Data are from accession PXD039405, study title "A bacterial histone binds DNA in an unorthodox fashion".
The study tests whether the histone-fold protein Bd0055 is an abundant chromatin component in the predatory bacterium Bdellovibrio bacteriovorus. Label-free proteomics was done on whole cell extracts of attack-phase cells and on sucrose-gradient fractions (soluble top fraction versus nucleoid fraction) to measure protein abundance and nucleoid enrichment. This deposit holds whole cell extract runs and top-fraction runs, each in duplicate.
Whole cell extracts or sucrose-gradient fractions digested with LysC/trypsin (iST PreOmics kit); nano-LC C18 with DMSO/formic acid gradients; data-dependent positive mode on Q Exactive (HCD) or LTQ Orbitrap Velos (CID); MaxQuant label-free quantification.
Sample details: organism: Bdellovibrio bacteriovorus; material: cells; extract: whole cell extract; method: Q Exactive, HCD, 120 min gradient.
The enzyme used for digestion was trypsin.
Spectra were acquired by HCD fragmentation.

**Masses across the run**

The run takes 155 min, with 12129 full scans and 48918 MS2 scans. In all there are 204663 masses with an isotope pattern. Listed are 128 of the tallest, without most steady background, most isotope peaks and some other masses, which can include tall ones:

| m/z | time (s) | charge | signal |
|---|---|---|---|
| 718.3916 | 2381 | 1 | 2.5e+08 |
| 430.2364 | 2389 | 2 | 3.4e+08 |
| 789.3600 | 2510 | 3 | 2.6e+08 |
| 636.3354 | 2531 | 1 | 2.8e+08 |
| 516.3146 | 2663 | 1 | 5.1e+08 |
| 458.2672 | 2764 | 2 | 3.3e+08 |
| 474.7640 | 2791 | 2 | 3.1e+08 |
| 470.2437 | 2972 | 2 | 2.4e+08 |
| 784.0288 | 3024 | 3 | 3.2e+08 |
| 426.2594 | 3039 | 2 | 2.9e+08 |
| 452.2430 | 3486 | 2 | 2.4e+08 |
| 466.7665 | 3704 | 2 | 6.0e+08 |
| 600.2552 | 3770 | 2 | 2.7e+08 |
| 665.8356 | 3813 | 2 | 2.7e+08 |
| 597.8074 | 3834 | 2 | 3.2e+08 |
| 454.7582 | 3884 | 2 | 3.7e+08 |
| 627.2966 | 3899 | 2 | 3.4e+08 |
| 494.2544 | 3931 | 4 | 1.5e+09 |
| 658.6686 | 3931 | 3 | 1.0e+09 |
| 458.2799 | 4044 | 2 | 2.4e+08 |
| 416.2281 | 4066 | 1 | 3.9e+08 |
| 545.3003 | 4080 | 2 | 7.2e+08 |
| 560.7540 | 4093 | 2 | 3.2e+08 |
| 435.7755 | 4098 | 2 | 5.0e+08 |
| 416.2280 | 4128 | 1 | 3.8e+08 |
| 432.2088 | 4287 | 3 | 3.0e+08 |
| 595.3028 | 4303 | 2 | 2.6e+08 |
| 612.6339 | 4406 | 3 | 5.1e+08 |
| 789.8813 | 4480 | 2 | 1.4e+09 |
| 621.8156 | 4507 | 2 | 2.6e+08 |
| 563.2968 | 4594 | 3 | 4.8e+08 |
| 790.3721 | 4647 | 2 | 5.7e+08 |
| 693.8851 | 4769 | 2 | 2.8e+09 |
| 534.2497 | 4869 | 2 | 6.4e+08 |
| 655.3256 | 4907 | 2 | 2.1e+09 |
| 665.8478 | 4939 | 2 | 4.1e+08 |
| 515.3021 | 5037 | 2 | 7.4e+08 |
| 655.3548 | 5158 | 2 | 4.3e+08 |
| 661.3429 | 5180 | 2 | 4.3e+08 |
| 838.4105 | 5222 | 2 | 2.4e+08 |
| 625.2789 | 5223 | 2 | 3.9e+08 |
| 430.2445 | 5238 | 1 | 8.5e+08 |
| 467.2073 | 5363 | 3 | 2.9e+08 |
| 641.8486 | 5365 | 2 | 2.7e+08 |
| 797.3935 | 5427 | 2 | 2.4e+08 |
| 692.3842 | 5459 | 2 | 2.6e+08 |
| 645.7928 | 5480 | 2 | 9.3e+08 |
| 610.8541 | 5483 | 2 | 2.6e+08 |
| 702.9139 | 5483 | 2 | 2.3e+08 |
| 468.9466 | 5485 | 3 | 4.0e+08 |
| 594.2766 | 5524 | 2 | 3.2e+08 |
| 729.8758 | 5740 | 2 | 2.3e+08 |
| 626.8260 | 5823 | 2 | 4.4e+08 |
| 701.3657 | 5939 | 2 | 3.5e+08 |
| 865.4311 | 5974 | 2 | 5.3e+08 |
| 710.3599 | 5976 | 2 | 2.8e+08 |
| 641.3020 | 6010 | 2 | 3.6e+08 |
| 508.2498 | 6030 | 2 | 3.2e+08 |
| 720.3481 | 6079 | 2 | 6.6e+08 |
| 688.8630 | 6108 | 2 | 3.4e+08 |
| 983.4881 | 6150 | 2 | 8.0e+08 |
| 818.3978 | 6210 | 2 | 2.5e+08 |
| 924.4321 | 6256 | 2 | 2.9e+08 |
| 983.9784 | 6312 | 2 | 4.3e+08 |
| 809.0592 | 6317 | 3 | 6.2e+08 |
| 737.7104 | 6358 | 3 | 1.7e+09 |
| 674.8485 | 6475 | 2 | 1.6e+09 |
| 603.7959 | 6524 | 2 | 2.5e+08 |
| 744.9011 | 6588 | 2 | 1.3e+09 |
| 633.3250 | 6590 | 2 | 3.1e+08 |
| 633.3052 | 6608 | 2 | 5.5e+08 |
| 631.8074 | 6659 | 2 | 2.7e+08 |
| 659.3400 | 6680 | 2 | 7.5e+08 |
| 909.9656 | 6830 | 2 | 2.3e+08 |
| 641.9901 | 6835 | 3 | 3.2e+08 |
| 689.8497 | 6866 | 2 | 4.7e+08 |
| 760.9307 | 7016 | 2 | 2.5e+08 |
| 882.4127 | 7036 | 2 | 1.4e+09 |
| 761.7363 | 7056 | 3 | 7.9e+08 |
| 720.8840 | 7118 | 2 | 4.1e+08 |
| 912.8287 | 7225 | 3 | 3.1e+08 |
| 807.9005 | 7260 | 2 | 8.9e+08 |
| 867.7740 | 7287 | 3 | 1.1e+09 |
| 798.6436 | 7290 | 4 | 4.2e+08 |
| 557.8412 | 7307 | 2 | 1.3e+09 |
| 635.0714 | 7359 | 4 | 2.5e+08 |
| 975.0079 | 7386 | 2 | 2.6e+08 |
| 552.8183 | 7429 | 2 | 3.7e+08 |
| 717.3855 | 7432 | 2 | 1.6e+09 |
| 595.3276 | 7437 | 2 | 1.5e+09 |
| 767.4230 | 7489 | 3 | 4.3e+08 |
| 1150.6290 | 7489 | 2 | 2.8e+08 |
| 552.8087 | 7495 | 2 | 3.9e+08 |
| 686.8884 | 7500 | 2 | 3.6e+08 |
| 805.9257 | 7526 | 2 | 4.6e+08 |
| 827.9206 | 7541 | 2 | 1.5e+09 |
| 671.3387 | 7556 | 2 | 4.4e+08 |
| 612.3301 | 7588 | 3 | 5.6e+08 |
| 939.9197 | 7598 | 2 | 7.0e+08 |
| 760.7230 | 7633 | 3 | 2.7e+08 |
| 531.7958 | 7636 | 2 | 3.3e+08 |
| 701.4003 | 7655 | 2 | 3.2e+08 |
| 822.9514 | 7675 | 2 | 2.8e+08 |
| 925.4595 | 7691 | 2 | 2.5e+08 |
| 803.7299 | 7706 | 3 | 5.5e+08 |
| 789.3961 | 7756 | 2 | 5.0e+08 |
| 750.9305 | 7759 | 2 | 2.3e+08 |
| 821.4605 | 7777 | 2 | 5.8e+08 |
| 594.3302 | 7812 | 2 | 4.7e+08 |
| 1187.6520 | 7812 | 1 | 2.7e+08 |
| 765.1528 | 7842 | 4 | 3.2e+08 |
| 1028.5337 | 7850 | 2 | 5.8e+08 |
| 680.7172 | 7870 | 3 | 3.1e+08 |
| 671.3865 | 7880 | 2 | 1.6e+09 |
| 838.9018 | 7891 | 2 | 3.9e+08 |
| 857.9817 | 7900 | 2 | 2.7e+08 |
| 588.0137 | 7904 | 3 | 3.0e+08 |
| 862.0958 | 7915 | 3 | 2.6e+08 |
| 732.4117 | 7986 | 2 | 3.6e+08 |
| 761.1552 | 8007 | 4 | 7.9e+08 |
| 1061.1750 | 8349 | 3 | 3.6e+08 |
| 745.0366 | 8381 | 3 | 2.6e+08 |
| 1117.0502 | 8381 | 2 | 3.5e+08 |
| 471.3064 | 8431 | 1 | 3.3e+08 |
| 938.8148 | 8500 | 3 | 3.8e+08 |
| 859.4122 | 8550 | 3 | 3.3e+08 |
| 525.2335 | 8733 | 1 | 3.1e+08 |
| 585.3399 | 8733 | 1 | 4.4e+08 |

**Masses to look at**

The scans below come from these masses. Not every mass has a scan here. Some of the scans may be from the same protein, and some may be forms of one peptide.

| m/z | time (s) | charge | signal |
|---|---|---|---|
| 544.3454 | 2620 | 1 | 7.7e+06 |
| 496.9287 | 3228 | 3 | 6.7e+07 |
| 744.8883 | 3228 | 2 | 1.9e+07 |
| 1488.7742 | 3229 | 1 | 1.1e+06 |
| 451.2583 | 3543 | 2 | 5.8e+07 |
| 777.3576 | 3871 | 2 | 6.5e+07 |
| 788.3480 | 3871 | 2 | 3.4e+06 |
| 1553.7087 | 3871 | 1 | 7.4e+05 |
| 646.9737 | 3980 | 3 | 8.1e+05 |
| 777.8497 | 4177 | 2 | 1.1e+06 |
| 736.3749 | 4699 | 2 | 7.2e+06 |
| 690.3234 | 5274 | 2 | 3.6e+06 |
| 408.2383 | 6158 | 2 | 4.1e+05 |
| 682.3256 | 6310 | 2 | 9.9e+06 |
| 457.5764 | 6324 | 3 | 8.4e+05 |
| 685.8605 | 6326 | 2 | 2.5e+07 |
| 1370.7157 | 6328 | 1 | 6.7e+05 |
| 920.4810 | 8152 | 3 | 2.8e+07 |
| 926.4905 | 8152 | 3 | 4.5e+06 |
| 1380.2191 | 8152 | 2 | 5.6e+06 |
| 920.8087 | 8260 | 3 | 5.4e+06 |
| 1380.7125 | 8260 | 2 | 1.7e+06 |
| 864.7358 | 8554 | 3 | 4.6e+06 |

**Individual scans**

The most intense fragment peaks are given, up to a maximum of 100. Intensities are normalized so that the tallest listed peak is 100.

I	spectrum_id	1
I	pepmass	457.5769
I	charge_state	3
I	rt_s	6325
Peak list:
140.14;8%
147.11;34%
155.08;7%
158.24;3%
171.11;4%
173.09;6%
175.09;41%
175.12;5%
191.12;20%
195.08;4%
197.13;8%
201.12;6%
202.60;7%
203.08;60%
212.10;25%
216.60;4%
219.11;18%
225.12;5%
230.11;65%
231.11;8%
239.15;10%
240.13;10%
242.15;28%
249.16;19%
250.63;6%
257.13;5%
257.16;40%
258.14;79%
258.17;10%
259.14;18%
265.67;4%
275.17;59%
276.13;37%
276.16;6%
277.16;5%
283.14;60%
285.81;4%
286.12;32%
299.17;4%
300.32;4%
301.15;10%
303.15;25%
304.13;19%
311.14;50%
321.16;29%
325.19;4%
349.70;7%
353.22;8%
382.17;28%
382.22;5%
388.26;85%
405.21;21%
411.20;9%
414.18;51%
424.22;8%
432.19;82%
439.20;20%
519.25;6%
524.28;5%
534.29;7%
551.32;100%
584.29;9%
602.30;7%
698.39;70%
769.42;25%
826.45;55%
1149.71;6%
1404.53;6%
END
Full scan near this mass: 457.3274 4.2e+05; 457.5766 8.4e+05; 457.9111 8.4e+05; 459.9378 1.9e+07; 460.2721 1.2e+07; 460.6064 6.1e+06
Interpreted peaks:
147.11 y1
155.08 internal AT-H2O
171.11 internal IG
173.09 internal AT
175.09 a2
191.12 internal AF-CO
203.08 b2
212.10 internal TQ-H2O
219.11 internal AF
230.11 internal TQ
242.15 internal QI
249.16 internal YL-CO
257.16 y2-H2O
258.14 y2-NH3
275.17 y2
276.13 a3
276.16 y4 2+
277.16 internal YL
283.14 internal FY-CO
286.12 b3-H2O
299.17 internal QIG
301.15 internal ATQ
304.13 b3
311.14 internal FY
349.70 y5 2+
382.17 internal AFY
388.26 y3
405.21 y7-NH3 2+
414.18 b4-H2O
424.22 internal FYL
432.19 b4
439.20 internal GAFY
534.29 y9 2+
551.32 y4
584.29 b6-H2O
602.30 b6
698.39 y5
769.42 y6
826.45 y7
Peptide: MATQIGAFYLQK
Estimated probability: 99%
From: Alanine dehydrogenase (alaDH, Q6MKC3)

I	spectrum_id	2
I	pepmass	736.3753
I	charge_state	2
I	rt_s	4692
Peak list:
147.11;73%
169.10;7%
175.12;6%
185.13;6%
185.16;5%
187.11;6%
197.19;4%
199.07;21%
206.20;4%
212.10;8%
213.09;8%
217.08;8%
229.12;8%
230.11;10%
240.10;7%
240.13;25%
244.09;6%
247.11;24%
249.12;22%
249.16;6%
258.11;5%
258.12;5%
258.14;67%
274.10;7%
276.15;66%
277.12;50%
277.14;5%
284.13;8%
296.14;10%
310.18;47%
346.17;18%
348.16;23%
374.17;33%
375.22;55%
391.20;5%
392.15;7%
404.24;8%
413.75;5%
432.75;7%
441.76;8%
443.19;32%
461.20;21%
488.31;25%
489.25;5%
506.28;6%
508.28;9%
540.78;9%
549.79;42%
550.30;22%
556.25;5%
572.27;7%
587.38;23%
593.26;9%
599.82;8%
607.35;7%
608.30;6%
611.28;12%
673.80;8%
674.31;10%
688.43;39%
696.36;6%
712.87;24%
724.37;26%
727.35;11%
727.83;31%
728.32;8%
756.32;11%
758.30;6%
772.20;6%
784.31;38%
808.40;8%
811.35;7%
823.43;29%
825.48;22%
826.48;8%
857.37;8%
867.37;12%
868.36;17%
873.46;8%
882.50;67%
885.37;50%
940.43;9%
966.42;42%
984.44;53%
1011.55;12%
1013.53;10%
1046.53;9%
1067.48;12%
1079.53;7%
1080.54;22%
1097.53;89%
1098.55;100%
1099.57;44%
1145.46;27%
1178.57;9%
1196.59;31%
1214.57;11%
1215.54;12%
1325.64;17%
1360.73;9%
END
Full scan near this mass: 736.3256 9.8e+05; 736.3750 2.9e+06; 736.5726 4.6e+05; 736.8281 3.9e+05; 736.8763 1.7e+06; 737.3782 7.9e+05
Interpreted peaks:
147.11 y1
169.10 internal VS-H2O
187.11 internal VS
199.07 internal SE-H2O
217.08 internal SE
229.12 internal VE
247.11 a2
258.14 y2-H2O
274.10 internal SEG
276.15 y2
296.14 internal GHT
346.17 a3
374.17 b3
375.22 y3
404.24 y7-H2O 2+
432.75 y8-H2O 2+
441.76 y8 2+
443.19 b8 2+
461.20 b4
488.31 y4
506.28 y9 2+
540.78 y10-H2O 2+
549.79 y10 2+
587.38 y5
688.43 y6
825.48 y7
857.37 a8
867.37 b8-H2O
882.50 y8
885.37 b8
966.42 b9-H2O
984.44 b9
1011.55 y9
1097.53 b10
1196.59 b11
1325.64 b12
1360.73 y12
Peptide: [-17.0265]-QYVSEGHTVIVEK
Estimated probability: 99%
From: Alanine dehydrogenase (alaDH, Q6MKC3)

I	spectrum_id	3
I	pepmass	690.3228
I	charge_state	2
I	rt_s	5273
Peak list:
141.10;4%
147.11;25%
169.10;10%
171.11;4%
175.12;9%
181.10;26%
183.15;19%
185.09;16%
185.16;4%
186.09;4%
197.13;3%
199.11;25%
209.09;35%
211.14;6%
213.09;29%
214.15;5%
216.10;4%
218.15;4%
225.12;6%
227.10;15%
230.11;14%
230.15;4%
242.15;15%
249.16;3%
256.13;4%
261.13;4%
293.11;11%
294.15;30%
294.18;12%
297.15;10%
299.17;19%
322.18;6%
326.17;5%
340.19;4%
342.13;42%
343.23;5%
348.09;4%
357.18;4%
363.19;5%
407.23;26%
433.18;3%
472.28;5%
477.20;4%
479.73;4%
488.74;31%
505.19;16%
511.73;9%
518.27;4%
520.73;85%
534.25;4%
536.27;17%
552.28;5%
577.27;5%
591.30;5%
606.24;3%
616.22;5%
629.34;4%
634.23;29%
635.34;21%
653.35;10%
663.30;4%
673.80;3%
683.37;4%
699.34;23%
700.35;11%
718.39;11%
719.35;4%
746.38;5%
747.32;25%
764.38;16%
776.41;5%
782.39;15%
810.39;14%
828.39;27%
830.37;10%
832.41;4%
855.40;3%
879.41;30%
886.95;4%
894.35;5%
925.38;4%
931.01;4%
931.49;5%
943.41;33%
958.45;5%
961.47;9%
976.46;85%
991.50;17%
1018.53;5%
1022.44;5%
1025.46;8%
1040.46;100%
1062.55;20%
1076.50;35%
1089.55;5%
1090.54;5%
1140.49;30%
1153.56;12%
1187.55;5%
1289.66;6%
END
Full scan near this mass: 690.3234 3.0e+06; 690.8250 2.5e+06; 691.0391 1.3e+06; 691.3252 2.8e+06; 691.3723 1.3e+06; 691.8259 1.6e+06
Interpreted peaks:
147.11 y1
199.11 a2
209.09 b2-H2O
227.10 b2
230.15 y2-CH4SO
294.15 y2
322.18 b3-H2O
326.17 internal LPD
340.19 b3
342.13 internal PDE
343.23 y3-CH4SO
407.23 y3
472.28 y4-CH4SO
488.74 y8-CH4SO 2+
505.19 internal PDEY
511.73 y8-H2O 2+
518.27 y4-H2O
520.73 y8 2+
534.25 b5-H2O
536.27 y4
577.27 y9 2+
634.23 internal PDEYE
663.30 b6-H2O
699.34 y5
747.32 internal PDEYEL
764.38 y6-CH4SO
828.39 y6
879.41 y7-CH4SO
943.41 y7
976.46 y8-CH4SO
1022.44 y8-H2O
1040.46 y8
1089.55 y9-CH4SO
1090.54 y9-CH4SO isotope
1153.56 y9
Peptide: EPLPDEYELM[+15.9949]K
Estimated probability: 99%
From: Alanine dehydrogenase (alaDH, Q6MKC3)

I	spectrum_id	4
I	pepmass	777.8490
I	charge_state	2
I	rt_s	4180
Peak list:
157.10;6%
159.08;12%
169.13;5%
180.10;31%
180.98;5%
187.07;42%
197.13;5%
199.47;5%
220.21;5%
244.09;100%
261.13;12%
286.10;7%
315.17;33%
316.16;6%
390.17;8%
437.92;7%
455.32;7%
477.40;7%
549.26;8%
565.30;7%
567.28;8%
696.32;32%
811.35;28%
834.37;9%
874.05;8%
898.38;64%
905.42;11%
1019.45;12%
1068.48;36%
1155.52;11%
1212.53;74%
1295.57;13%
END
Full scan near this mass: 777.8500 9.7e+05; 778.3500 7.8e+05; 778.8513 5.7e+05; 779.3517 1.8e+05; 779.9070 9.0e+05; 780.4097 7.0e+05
Interpreted peaks:
157.10 internal GV
159.08 a2
187.07 b2
244.09 b3
315.17 internal GSGI
549.26 y4-H2O
567.28 y4
696.32 y5
811.35 y6
898.38 y7
1068.48 y9
1155.52 y10
1212.53 y11
Peptide: DAGVGSGISN[+0.9840]EQYEK
Estimated probability: 99%
From: Alanine dehydrogenase (alaDH, Q6MKC3)

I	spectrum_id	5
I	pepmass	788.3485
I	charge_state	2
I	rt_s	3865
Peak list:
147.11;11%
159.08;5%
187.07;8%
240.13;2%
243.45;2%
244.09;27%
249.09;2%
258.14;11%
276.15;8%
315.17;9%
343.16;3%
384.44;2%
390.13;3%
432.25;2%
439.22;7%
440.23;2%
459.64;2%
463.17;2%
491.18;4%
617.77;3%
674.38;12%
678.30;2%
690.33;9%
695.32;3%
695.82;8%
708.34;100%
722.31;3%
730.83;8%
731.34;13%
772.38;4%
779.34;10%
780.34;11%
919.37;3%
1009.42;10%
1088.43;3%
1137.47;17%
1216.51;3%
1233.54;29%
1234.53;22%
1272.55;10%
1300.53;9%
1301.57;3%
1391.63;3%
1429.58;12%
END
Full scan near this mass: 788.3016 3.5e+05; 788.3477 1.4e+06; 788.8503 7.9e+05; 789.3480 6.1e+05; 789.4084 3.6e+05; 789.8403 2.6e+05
Relative to scan 4, this peptide measures about 21.00 Da heavier. The peaks in common include that scan's b2 and b3. Moved by the same mass: scan 4's y7 to 919.37, y11 to 1233.54.
Interpreted peaks:
147.11 y1
159.08 a2
187.07 b2
244.09 b3
258.14 y2-H2O
276.15 y2
315.17 a4
343.16 b4
439.22 y3
695.32 y13 2+
722.31 y14-NH3 2+
730.83 y14 2+
731.34 y14 2+ isotope
779.34 precursor-H2O 2+
919.37 y7
1009.42 b11
1137.47 b12
1216.51 y11-NH3
1233.54 y11
1300.53 b13
1429.58 b14
Peptide: DAGVGSGISNEQYEK plus a sodium ion in place of a proton (+21.982 Da), site not determined
Estimated probability: 90%
From: Alanine dehydrogenase (alaDH, Q6MKC3)

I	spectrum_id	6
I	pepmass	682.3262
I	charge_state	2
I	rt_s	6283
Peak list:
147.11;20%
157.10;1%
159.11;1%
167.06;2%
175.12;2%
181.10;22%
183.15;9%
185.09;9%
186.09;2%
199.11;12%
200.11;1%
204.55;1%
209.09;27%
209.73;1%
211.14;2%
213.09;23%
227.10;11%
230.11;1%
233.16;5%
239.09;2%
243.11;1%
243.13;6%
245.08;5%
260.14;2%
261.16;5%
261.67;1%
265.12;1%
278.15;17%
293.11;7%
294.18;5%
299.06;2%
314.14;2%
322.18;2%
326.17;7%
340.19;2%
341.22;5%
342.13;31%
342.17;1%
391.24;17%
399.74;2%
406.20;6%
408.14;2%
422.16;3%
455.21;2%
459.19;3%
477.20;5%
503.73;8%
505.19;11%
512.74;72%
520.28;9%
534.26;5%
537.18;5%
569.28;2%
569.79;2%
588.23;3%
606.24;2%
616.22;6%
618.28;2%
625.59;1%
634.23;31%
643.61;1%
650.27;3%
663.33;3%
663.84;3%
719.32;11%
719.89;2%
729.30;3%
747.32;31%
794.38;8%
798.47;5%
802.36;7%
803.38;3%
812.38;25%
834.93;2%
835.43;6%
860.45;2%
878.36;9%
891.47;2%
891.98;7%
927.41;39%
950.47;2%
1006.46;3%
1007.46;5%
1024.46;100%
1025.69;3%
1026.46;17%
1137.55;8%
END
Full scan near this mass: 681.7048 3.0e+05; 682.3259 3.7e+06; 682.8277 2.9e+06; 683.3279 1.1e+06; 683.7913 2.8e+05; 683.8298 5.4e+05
Against scan 3, this peptide measures about 15.99 Da lighter. Shared peaks include scan 3's b2, b3 and y1. Moved by the same mass: that scan's y2 to 278.15, y3 to 391.24, y4 to 520.28, y6 to 812.38, y7 to 927.41.
Interpreted peaks:
147.11 y1
183.15 internal PL-CO
185.09 internal PD-CO
199.11 a2
200.11 a2 isotope
209.09 b2-H2O
211.14 internal PL
213.09 internal PD
227.10 b2
243.13 internal EL
245.08 internal DE
260.14 y2-H2O
278.15 y2
293.11 internal EY
322.18 b3-H2O
326.17 internal LPD
340.19 b3
342.13 internal PDE
391.24 y3
406.20 internal YEL
408.14 internal DEY
422.16 internal EYE
455.21 internal LPDE
503.73 y8-H2O 2+
505.19 internal PDEY
512.74 y8 2+
520.28 y4
534.26 b5-H2O
537.18 internal DEYE
569.28 y9 2+
569.79 y9 2+ isotope
634.23 internal PDEYE
747.32 internal PDEYEL
794.38 y6-H2O
812.38 y6
927.41 y7
1006.46 y8-H2O
1024.46 y8
1137.55 y9
Peptide: EPLPDEYELMK
Estimated probability: 99%
From: Alanine dehydrogenase (alaDH, Q6MKC3)

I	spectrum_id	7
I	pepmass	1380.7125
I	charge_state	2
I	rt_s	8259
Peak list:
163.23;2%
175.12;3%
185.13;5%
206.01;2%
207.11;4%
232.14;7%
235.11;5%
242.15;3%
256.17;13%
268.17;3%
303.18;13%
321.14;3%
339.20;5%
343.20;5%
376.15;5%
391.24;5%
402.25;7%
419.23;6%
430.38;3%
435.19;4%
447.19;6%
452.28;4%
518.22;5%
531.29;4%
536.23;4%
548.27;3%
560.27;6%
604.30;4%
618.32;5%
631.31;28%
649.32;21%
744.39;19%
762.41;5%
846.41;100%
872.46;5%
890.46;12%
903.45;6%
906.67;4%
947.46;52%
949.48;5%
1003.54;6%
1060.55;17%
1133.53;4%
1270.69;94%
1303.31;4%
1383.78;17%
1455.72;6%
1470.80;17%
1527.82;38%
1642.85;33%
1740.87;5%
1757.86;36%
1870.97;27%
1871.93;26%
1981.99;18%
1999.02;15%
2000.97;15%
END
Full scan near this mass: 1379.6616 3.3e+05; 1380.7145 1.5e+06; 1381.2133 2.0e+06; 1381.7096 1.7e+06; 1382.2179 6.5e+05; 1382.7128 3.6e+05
Interpreted peaks:
175.12 y1
185.13 b2
207.11 internal AY-CO
232.14 y2
235.11 internal AY
242.15 internal IQ
256.17 b3
303.18 y3
343.20 internal TIQ
391.24 a4
402.25 y4
419.23 b4
447.19 internal MSEV
531.29 y5
548.27 b5
618.32 y6
631.31 b6-H2O
649.32 b6
744.39 b7-H2O
762.41 b7
846.41 y8
872.46 b8-H2O
890.46 b8
947.46 y9
1003.54 b9
1060.55 y10
1270.69 y12
1470.80 y14
1527.82 y15
1642.85 y16
1757.86 y17
1870.97 y18
1981.99 y19-NH3
1999.02 y19
Peptide: AIAYETIQLDN[+0.9840]GSLPLLTPMSEVAGR
Estimated probability: 99%
From: Alanine dehydrogenase (alaDH, Q6MKC3)

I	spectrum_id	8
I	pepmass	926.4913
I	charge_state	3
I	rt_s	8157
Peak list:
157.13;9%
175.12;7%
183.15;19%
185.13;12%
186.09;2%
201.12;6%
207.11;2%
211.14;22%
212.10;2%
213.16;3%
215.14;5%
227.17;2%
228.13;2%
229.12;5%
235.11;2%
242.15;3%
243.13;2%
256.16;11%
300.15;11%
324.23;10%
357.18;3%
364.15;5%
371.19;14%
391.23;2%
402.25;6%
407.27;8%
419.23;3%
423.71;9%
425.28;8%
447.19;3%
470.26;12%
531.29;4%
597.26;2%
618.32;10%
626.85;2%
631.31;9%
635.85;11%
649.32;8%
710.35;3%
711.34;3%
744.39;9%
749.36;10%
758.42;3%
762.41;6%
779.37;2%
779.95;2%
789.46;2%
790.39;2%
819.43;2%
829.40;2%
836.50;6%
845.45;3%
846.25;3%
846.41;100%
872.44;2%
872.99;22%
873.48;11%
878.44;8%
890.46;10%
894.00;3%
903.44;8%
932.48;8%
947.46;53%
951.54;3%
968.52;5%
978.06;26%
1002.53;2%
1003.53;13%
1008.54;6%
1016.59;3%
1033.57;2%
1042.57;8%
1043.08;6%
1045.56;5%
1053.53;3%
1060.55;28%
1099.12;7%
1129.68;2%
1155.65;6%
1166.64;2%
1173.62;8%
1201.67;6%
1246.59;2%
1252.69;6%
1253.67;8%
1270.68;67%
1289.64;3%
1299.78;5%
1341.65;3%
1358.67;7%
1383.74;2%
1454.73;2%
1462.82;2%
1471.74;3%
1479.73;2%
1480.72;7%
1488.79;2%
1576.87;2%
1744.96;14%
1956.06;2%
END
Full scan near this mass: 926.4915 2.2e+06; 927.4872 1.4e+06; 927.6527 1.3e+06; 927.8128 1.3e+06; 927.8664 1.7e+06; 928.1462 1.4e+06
Interpreted peaks:
157.13 a2
175.12 y1
185.13 b2
201.12 internal SL
207.11 internal AY-CO
215.14 internal TI
227.17 internal LL
228.13 internal VAG
229.12 internal LD
235.11 internal AY
242.15 internal IQ
256.16 b3
300.15 internal EVA
357.18 internal QLD
364.15 internal AYE
371.19 internal GSLP[+15.9949]
391.23 a4
402.25 y4
419.23 b4
423.71 y8 2+
425.28 internal LLTP
447.19 internal MSEV
470.26 internal IQLD
531.29 y5
618.32 y6
631.31 b6-H2O
649.32 b6
744.39 b7-H2O
749.36 y7
762.41 b7
846.41 y8
872.44 b8-H2O
878.44 y17-NH3 2+
890.46 b8
947.46 y9
1003.53 b9
1060.55 y10
1173.62 y11
1289.64 b12
1358.67 b13-H2O
1471.74 b14-H2O
Peptide: AIAYETIQLDNGSLP[+15.9949]LLTPMSEVAGR with an M+2 precursor
Estimated probability: 90%
From: Alanine dehydrogenase (alaDH, Q6MKC3)

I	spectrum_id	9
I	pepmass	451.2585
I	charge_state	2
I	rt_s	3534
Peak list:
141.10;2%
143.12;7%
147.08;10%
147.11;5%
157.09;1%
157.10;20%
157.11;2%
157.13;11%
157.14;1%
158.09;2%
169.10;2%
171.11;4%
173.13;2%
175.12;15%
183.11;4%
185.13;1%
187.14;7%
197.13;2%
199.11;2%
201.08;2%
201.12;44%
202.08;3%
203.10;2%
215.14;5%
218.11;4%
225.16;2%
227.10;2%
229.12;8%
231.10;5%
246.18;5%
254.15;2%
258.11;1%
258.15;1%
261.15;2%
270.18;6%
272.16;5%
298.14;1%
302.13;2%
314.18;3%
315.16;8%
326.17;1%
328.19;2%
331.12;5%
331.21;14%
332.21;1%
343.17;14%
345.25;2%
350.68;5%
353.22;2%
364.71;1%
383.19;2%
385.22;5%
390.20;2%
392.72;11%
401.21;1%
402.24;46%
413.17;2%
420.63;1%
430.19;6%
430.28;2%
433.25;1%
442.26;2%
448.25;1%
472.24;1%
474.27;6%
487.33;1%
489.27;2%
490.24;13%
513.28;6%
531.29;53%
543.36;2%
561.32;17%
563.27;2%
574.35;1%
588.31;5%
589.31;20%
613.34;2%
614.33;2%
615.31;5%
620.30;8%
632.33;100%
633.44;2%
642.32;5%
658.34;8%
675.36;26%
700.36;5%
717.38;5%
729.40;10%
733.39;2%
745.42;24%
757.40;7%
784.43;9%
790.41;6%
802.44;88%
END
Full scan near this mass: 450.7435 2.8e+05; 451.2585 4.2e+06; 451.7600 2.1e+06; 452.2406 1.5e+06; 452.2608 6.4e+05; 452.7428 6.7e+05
Interpreted peaks:
143.12 internal GL-CO
157.10 b2
157.11 y1-H2O
158.09 y1-NH3
171.11 internal GL
175.12 y1
187.14 internal LT-CO
197.13 internal LT-H2O
201.08 internal EA
203.10 internal TE-CO
215.14 internal LT
231.10 internal TE
254.15 internal GLT-H2O
258.11 internal EAG
270.18 b3
272.16 internal GLT
302.13 internal TEA
314.18 y3-NH3
331.21 y3
353.22 b4-H2O
385.22 y4-NH3
392.72 y8-H2O 2+
402.24 y4
442.26 precursor-H2O 2+
513.28 y5-H2O
531.29 y5
614.33 y6-H2O
615.31 y6-NH3
632.33 y6
745.42 y7
784.43 y8-H2O
802.44 y8
Peptide: VGLTEAGVR
Estimated probability: 50%
Other contenders: VGITEAGVR (50%)
From: Alanine dehydrogenase (alaDH, Q6MKC3)

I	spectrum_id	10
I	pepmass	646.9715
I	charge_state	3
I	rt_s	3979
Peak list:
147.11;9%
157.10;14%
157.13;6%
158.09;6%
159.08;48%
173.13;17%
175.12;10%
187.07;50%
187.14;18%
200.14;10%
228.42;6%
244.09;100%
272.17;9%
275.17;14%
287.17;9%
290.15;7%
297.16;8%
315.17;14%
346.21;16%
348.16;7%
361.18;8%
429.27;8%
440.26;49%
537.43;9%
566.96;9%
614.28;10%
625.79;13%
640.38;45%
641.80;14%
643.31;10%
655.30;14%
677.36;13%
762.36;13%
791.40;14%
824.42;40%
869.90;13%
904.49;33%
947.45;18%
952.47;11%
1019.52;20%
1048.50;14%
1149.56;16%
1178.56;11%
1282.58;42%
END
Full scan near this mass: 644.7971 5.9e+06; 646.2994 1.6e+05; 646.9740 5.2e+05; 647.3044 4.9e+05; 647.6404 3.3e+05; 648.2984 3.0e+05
Interpreted peaks:
147.11 y1
157.10 internal GV
159.08 a2
187.07 b2
200.14 y2-H2O
244.09 b3
275.17 y3
297.16 internal ISN-H2O
315.17 internal ISN
346.21 y4
641.80 y11 2+
824.42 y7
952.47 y8
1282.58 y11
Peptide: DAGVGSGISNEQYEK[+58.0055]AGAK
Estimated probability: 40%
From: Alanine dehydrogenase (alaDH, Q6MKC3), if the peptide is right

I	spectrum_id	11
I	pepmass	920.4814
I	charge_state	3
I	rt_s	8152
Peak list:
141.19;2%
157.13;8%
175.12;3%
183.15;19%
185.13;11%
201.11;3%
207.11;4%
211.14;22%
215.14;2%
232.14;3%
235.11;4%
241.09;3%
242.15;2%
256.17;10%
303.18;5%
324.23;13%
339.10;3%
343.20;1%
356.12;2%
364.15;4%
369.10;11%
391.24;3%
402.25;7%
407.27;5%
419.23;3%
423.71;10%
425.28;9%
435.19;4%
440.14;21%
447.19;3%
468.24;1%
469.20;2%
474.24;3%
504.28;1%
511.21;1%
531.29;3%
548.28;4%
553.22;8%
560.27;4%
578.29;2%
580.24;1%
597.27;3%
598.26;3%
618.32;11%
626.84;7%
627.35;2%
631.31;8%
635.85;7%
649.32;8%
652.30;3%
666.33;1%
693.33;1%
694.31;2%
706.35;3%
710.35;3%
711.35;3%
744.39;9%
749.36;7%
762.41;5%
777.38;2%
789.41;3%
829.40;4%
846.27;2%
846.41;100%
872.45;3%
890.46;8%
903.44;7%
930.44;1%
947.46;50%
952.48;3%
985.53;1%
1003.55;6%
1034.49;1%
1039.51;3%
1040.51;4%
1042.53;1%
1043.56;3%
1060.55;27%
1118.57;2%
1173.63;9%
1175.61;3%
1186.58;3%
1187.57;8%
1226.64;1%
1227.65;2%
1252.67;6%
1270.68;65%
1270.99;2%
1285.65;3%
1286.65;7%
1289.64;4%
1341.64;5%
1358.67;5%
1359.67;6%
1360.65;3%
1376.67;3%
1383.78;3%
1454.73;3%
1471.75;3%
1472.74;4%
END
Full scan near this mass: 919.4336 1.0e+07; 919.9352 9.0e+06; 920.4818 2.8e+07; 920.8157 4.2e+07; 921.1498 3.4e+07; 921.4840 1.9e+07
Against scan 7, the neutral mass is about 0.99 Da lighter. Recurring here: scan 7's y3, y4, y5, y6, y8, y9, y10 and y12.
Interpreted peaks:
157.13 a2
175.12 y1
183.15 internal LP-CO
185.13 b2
207.11 internal AY-CO
211.14 internal LP
215.14 internal TI
232.14 y2
235.11 internal AY
242.15 internal IQ
256.17 b3
303.18 y3
324.23 internal LPL
343.20 internal TIQ
364.15 internal AYE
391.24 a4
402.25 y4
419.23 b4
423.71 y8 2+
425.28 internal PLLT
447.19 internal MSEV
474.24 y9 2+
531.29 y5
548.28 b5
618.32 y6
626.84 y12-H2O 2+
631.31 b6-H2O
635.85 y12 2+
649.32 b6
744.39 b7-H2O
749.36 y7
762.41 b7
829.40 y8-NH3
846.41 y8
872.45 b8-H2O
890.46 b8
930.44 y9-NH3
947.46 y9
985.53 b9-H2O
1003.55 b9
1042.53 y10-H2O
1060.55 y10
1118.57 b10
1173.63 y11
1252.67 y12-H2O
1270.68 y12
1289.64 b12
1358.67 b13-H2O
1359.67 b13-H2O isotope
1376.67 b13
1383.78 y13
1471.75 b14-H2O
1472.74 b14-NH3
Peptide: AIAYETIQLDNGSLPLLTPMSEVAGR
Estimated probability: 99%
From: Alanine dehydrogenase (alaDH, Q6MKC3)

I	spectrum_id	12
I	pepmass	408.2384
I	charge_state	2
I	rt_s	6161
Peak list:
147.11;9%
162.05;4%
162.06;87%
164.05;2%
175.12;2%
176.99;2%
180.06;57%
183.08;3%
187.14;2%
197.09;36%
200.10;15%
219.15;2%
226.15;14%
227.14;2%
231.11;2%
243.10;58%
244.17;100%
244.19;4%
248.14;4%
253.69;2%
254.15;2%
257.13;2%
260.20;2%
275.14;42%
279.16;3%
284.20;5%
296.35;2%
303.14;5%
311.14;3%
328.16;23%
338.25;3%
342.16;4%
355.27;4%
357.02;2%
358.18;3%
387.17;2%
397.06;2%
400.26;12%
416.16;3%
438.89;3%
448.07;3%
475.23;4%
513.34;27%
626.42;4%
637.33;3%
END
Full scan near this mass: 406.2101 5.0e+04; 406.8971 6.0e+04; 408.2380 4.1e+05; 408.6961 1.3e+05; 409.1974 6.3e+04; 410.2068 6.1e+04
Interpreted peaks:
147.11 y1
162.06 a1
226.15 y2-H2O
227.14 y2-NH3
244.17 y2
254.15 internal GVP
275.14 a2
284.20 internal IIG
303.14 b2
400.26 y4
513.34 y5
626.42 y6
Peptide: [+42.0106]-M[+15.9949]IIGVPK
Estimated probability: 99%
From: Alanine dehydrogenase (alaDH, Q6MKC3)

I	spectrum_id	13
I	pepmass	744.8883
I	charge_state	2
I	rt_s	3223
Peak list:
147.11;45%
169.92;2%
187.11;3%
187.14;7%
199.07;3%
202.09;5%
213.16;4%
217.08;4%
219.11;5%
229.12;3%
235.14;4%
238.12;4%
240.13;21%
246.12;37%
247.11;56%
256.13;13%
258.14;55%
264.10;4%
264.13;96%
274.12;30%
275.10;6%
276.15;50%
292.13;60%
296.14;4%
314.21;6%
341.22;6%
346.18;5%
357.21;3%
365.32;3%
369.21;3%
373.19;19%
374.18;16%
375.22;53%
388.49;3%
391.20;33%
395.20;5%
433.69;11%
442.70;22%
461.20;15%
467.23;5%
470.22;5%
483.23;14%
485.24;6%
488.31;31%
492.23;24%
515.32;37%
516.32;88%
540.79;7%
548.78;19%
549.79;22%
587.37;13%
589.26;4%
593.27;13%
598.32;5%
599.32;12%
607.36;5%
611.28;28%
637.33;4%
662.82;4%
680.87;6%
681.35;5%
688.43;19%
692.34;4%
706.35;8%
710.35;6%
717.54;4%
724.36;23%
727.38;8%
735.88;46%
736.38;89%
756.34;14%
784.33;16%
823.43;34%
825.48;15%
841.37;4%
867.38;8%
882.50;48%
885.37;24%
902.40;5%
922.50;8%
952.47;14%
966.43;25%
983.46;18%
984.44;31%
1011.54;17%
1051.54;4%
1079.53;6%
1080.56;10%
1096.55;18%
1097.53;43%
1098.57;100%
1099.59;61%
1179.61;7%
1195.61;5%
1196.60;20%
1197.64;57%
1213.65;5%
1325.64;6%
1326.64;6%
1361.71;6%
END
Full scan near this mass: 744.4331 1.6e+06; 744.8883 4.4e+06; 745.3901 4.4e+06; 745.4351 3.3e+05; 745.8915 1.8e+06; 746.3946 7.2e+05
Relative to scan 2, this peptide measures about 17.03 Da heavier. The peaks in common include scan 2's y3, y4, y5, y6, y7, y8, y9 and y10 2+. Moved by the same mass: that scan's b3 to 391.20, b8 to 902.40.
Interpreted peaks:
147.11 y1
187.11 internal VS
199.07 internal SE-H2O
213.16 internal VI
217.08 internal SE
229.12 internal VE
258.14 y2-H2O
264.13 a2
274.12 b2-H2O
275.10 b2-NH3
276.15 y2
292.13 b2
296.14 internal GHT
314.21 internal TVI
373.19 b3-H2O
375.22 y3
391.20 b3
395.20 internal GHTV
442.70 b8-H2O 2+
461.20 b4-NH3
488.31 y4
492.23 b9-H2O 2+
540.79 y10-H2O 2+
548.78 b10-H2O 2+
549.79 y10 2+
587.37 y5
589.26 b5-H2O
599.32 y11 2+
662.82 b12-H2O 2+
688.43 y6
735.88 precursor-H2O 2+
784.33 b7-NH3
825.48 y7
882.50 y8
885.37 b8-NH3
902.40 b8
983.46 b9-H2O
984.44 b9-NH3
1011.54 y9
1080.56 y10-H2O
1096.55 b10-H2O
1097.53 b10-NH3
1098.57 y10
1195.61 b11-H2O
1196.60 b11-NH3
1197.64 y11
1325.64 b12-NH3
1326.64 b12-NH3 isotope
Peptide: QYVSEGHTVIVEK
Estimated probability: 99%
From: Alanine dehydrogenase (alaDH, Q6MKC3)

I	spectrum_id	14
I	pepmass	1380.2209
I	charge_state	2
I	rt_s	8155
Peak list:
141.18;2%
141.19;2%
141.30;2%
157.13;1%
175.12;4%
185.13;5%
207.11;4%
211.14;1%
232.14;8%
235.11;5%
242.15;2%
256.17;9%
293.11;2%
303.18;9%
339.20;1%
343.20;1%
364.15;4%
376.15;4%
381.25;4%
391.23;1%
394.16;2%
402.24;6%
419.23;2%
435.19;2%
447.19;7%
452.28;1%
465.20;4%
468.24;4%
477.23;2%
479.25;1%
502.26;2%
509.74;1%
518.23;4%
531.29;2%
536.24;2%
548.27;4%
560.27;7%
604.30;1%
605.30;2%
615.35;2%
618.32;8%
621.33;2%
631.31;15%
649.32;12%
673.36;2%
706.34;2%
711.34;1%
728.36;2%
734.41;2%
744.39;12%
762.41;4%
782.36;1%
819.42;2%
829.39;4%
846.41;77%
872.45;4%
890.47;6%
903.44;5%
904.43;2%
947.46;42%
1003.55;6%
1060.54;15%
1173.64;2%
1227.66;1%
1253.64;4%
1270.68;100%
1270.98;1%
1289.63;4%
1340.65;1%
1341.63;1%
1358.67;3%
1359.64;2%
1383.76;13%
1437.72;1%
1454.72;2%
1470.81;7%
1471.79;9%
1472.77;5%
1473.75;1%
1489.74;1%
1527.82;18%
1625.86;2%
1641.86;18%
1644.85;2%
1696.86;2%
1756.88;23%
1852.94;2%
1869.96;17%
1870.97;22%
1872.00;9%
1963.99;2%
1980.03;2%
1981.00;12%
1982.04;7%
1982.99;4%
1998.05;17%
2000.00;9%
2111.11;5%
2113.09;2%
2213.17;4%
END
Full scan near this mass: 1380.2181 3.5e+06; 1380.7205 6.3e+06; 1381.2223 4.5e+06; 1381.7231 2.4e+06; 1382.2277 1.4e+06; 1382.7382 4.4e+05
Same neutral mass as scan 11, at another charge and at about the same time. The peaks in common include scan 11's y5, y6, y8, y9, y10, y11, y12 and y13.
Interpreted peaks:
157.13 a2
175.12 y1
185.13 b2
207.11 internal AY-CO
211.14 internal LP
232.14 y2
235.11 internal AY
242.15 internal IQ
256.17 b3
293.11 internal YE
303.18 y3
364.15 internal AYE
376.15 internal YET-H2O
391.23 a4
394.16 internal YET
402.24 y4
419.23 b4
447.19 internal MSEV
465.20 internal AYET
477.23 internal IAYE
531.29 y5
548.27 b5
618.32 y6
631.31 b6-H2O
649.32 b6
744.39 b7-H2O
762.41 b7
829.39 y8-NH3
846.41 y8
872.45 b8-H2O
890.47 b8
947.46 y9
1003.55 b9
1060.54 y10
1173.64 y11
1253.64 y12-NH3
1270.68 y12
1289.63 b12
1358.67 b13-H2O
1359.64 b13-NH3
1383.76 y13
1470.81 y14
1489.74 b14
1527.82 y15
1641.86 y16
1756.88 y17
1852.94 y18-NH3
1869.96 y18
1870.97 y18 isotope
1980.03 y19-H2O
1981.00 y19-NH3
1998.05 y19
2111.11 y20
Peptide: AIAYETIQLDNGSLPLLTPMSEVAGR
Estimated probability: 99%
From: Alanine dehydrogenase (alaDH, Q6MKC3)

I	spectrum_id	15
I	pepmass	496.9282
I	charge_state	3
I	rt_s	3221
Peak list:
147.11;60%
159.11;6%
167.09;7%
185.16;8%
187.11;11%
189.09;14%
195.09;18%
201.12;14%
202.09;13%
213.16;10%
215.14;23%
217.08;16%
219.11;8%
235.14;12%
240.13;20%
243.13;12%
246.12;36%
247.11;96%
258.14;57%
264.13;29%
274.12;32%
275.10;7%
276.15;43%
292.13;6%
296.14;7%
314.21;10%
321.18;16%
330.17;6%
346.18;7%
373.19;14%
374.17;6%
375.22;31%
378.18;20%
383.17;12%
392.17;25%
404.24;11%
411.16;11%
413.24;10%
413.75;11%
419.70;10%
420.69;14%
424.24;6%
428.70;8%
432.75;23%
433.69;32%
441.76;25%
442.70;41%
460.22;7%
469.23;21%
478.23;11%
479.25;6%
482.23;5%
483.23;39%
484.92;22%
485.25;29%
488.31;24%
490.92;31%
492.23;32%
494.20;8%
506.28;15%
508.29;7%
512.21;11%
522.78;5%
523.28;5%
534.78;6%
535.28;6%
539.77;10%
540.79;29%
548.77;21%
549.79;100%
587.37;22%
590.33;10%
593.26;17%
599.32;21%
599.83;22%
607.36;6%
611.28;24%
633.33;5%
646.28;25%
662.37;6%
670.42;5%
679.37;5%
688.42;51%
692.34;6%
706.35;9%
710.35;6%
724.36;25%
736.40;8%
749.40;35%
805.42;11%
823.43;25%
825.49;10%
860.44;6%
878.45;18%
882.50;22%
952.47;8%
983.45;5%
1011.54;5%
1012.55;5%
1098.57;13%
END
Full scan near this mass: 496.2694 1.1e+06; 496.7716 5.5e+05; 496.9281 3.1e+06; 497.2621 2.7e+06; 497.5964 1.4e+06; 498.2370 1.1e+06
The same neutral mass as scan 13, at another charge and at about the same time. Recurring here: that scan's y5, y6, y7, y8, y9, y10, y10 2+ and y11 2+.
Interpreted peaks:
147.11 y1
159.11 internal VS-CO
167.09 internal GH-CO
185.16 internal VI-CO
187.11 internal VS
189.09 internal SE-CO
195.09 internal GH
201.12 internal TV
213.16 internal VI
217.08 internal SE
258.14 y2-H2O
264.13 a2
274.12 b2-H2O
275.10 b2-NH3
276.15 y2
292.13 b2
296.14 internal GHT
314.21 internal TVI
373.19 b3-H2O
374.17 b3-NH3
375.22 y3
392.17 b7-H2O 2+
404.24 y7-H2O 2+
411.16 internal SEGH
432.75 y8-H2O 2+
441.76 y8 2+
442.70 b8-H2O 2+
460.22 b4-H2O
488.31 y4
490.92 precursor-H2O 3+
492.23 b9-H2O 2+
540.79 y10-H2O 2+
548.77 b10-H2O 2+
549.79 y10 2+
587.37 y5
599.32 y11 2+
599.83 y11 2+ isotope
646.28 b6-H2O
670.42 y6-H2O
688.42 y6
825.49 y7
882.50 y8
983.45 b9-H2O
1011.54 y9
1012.55 y9 isotope
1098.57 y10
Peptide: QYVSEGHTVIVEK
Estimated probability: 99%
From: Alanine dehydrogenase (alaDH, Q6MKC3)

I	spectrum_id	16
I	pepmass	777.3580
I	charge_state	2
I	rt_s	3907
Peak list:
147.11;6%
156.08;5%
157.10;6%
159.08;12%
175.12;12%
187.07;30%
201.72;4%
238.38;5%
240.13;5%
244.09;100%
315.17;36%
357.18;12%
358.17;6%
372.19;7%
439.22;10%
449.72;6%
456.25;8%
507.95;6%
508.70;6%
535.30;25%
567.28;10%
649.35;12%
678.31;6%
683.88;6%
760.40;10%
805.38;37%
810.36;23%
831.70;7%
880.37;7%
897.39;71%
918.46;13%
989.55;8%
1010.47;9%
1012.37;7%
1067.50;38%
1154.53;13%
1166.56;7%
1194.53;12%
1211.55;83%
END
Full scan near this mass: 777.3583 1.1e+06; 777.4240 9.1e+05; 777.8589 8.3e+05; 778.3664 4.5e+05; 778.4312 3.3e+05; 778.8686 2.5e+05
Compared with scan 4, this peptide measures about 0.98 Da lighter. Shared peaks include that scan's b2, b3 and y4. Moved by the same mass: scan 4's y6 to 810.36, y7 to 897.39, y9 to 1067.50, y10 to 1154.53, y11 to 1211.55.
Interpreted peaks:
147.11 y1
157.10 internal GV
159.08 a2
187.07 b2
244.09 b3
315.17 internal ISN
372.19 internal GISN
439.22 y3
567.28 y4
678.31 y5-H2O
810.36 y6
880.37 y7-NH3
897.39 y7
1010.47 y8
1067.50 y9
1154.53 y10
1194.53 y11-NH3
1211.55 y11
Peptide: DAGVGSGISNEQYEK
Estimated probability: 99%
From: Alanine dehydrogenase (alaDH, Q6MKC3)

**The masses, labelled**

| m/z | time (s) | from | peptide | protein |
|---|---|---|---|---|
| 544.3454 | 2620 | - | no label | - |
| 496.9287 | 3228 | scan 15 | QYVSEGHTVIVEK | alaDH |
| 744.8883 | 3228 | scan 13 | QYVSEGHTVIVEK | alaDH |
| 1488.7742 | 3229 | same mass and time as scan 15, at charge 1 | QYVSEGHTVIVEK | alaDH |
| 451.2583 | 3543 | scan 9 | VGLTEAGVR (I or L uncertain) | alaDH |
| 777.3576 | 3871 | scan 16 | DAGVGSGISNEQYEK | alaDH |
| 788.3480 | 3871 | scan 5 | DAGVGSGISNEQYEK with a sodium ion in place of a proton (+21.982 Da); the site is not settled | alaDH |
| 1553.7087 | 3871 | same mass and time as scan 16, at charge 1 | DAGVGSGISNEQYEK | alaDH |
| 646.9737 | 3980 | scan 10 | DAGVGSGISNEQYEK[+58.0055]AGAK (only a guess) | alaDH, if the peptide is right |
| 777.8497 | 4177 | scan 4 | DAGVGSGISN[+0.9840]EQYEK | alaDH |
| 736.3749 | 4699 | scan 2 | [-17.0265]-QYVSEGHTVIVEK | alaDH |
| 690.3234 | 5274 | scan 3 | EPLPDEYELM[+15.9949]K | alaDH |
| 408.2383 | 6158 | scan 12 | [+42.0106]-M[+15.9949]IIGVPK | alaDH |
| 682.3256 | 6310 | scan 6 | EPLPDEYELMK | alaDH |
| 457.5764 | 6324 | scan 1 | MATQIGAFYLQK | alaDH |
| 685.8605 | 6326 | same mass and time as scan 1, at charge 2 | MATQIGAFYLQK | alaDH |
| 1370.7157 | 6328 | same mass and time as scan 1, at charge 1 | MATQIGAFYLQK | alaDH |
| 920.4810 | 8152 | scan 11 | AIAYETIQLDNGSLPLLTPMSEVAGR | alaDH |
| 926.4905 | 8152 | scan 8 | AIAYETIQLDNGSLP[+15.9949]LLTPMSEVAGR with an M+2 precursor | alaDH |
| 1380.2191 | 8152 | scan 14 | AIAYETIQLDNGSLPLLTPMSEVAGR | alaDH |
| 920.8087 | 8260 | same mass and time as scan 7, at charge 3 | AIAYETIQLDN[+0.9840]GSLPLLTPMSEVAGR | alaDH |
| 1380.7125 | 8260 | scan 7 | AIAYETIQLDN[+0.9840]GSLPLLTPMSEVAGR | alaDH |
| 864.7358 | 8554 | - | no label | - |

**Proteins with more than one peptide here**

- Scans 1, 2, 3, 4, 5, 6, 7, 8, 9, 11, 12, 13, 14, 15 and 16: 7 peptides of Alanine dehydrogenase (alaDH, Q6MKC3). These scans cover residues 1-7, 16-52, 76-86 and 114-151 of its 368 residues. Scan 10 may belong here too.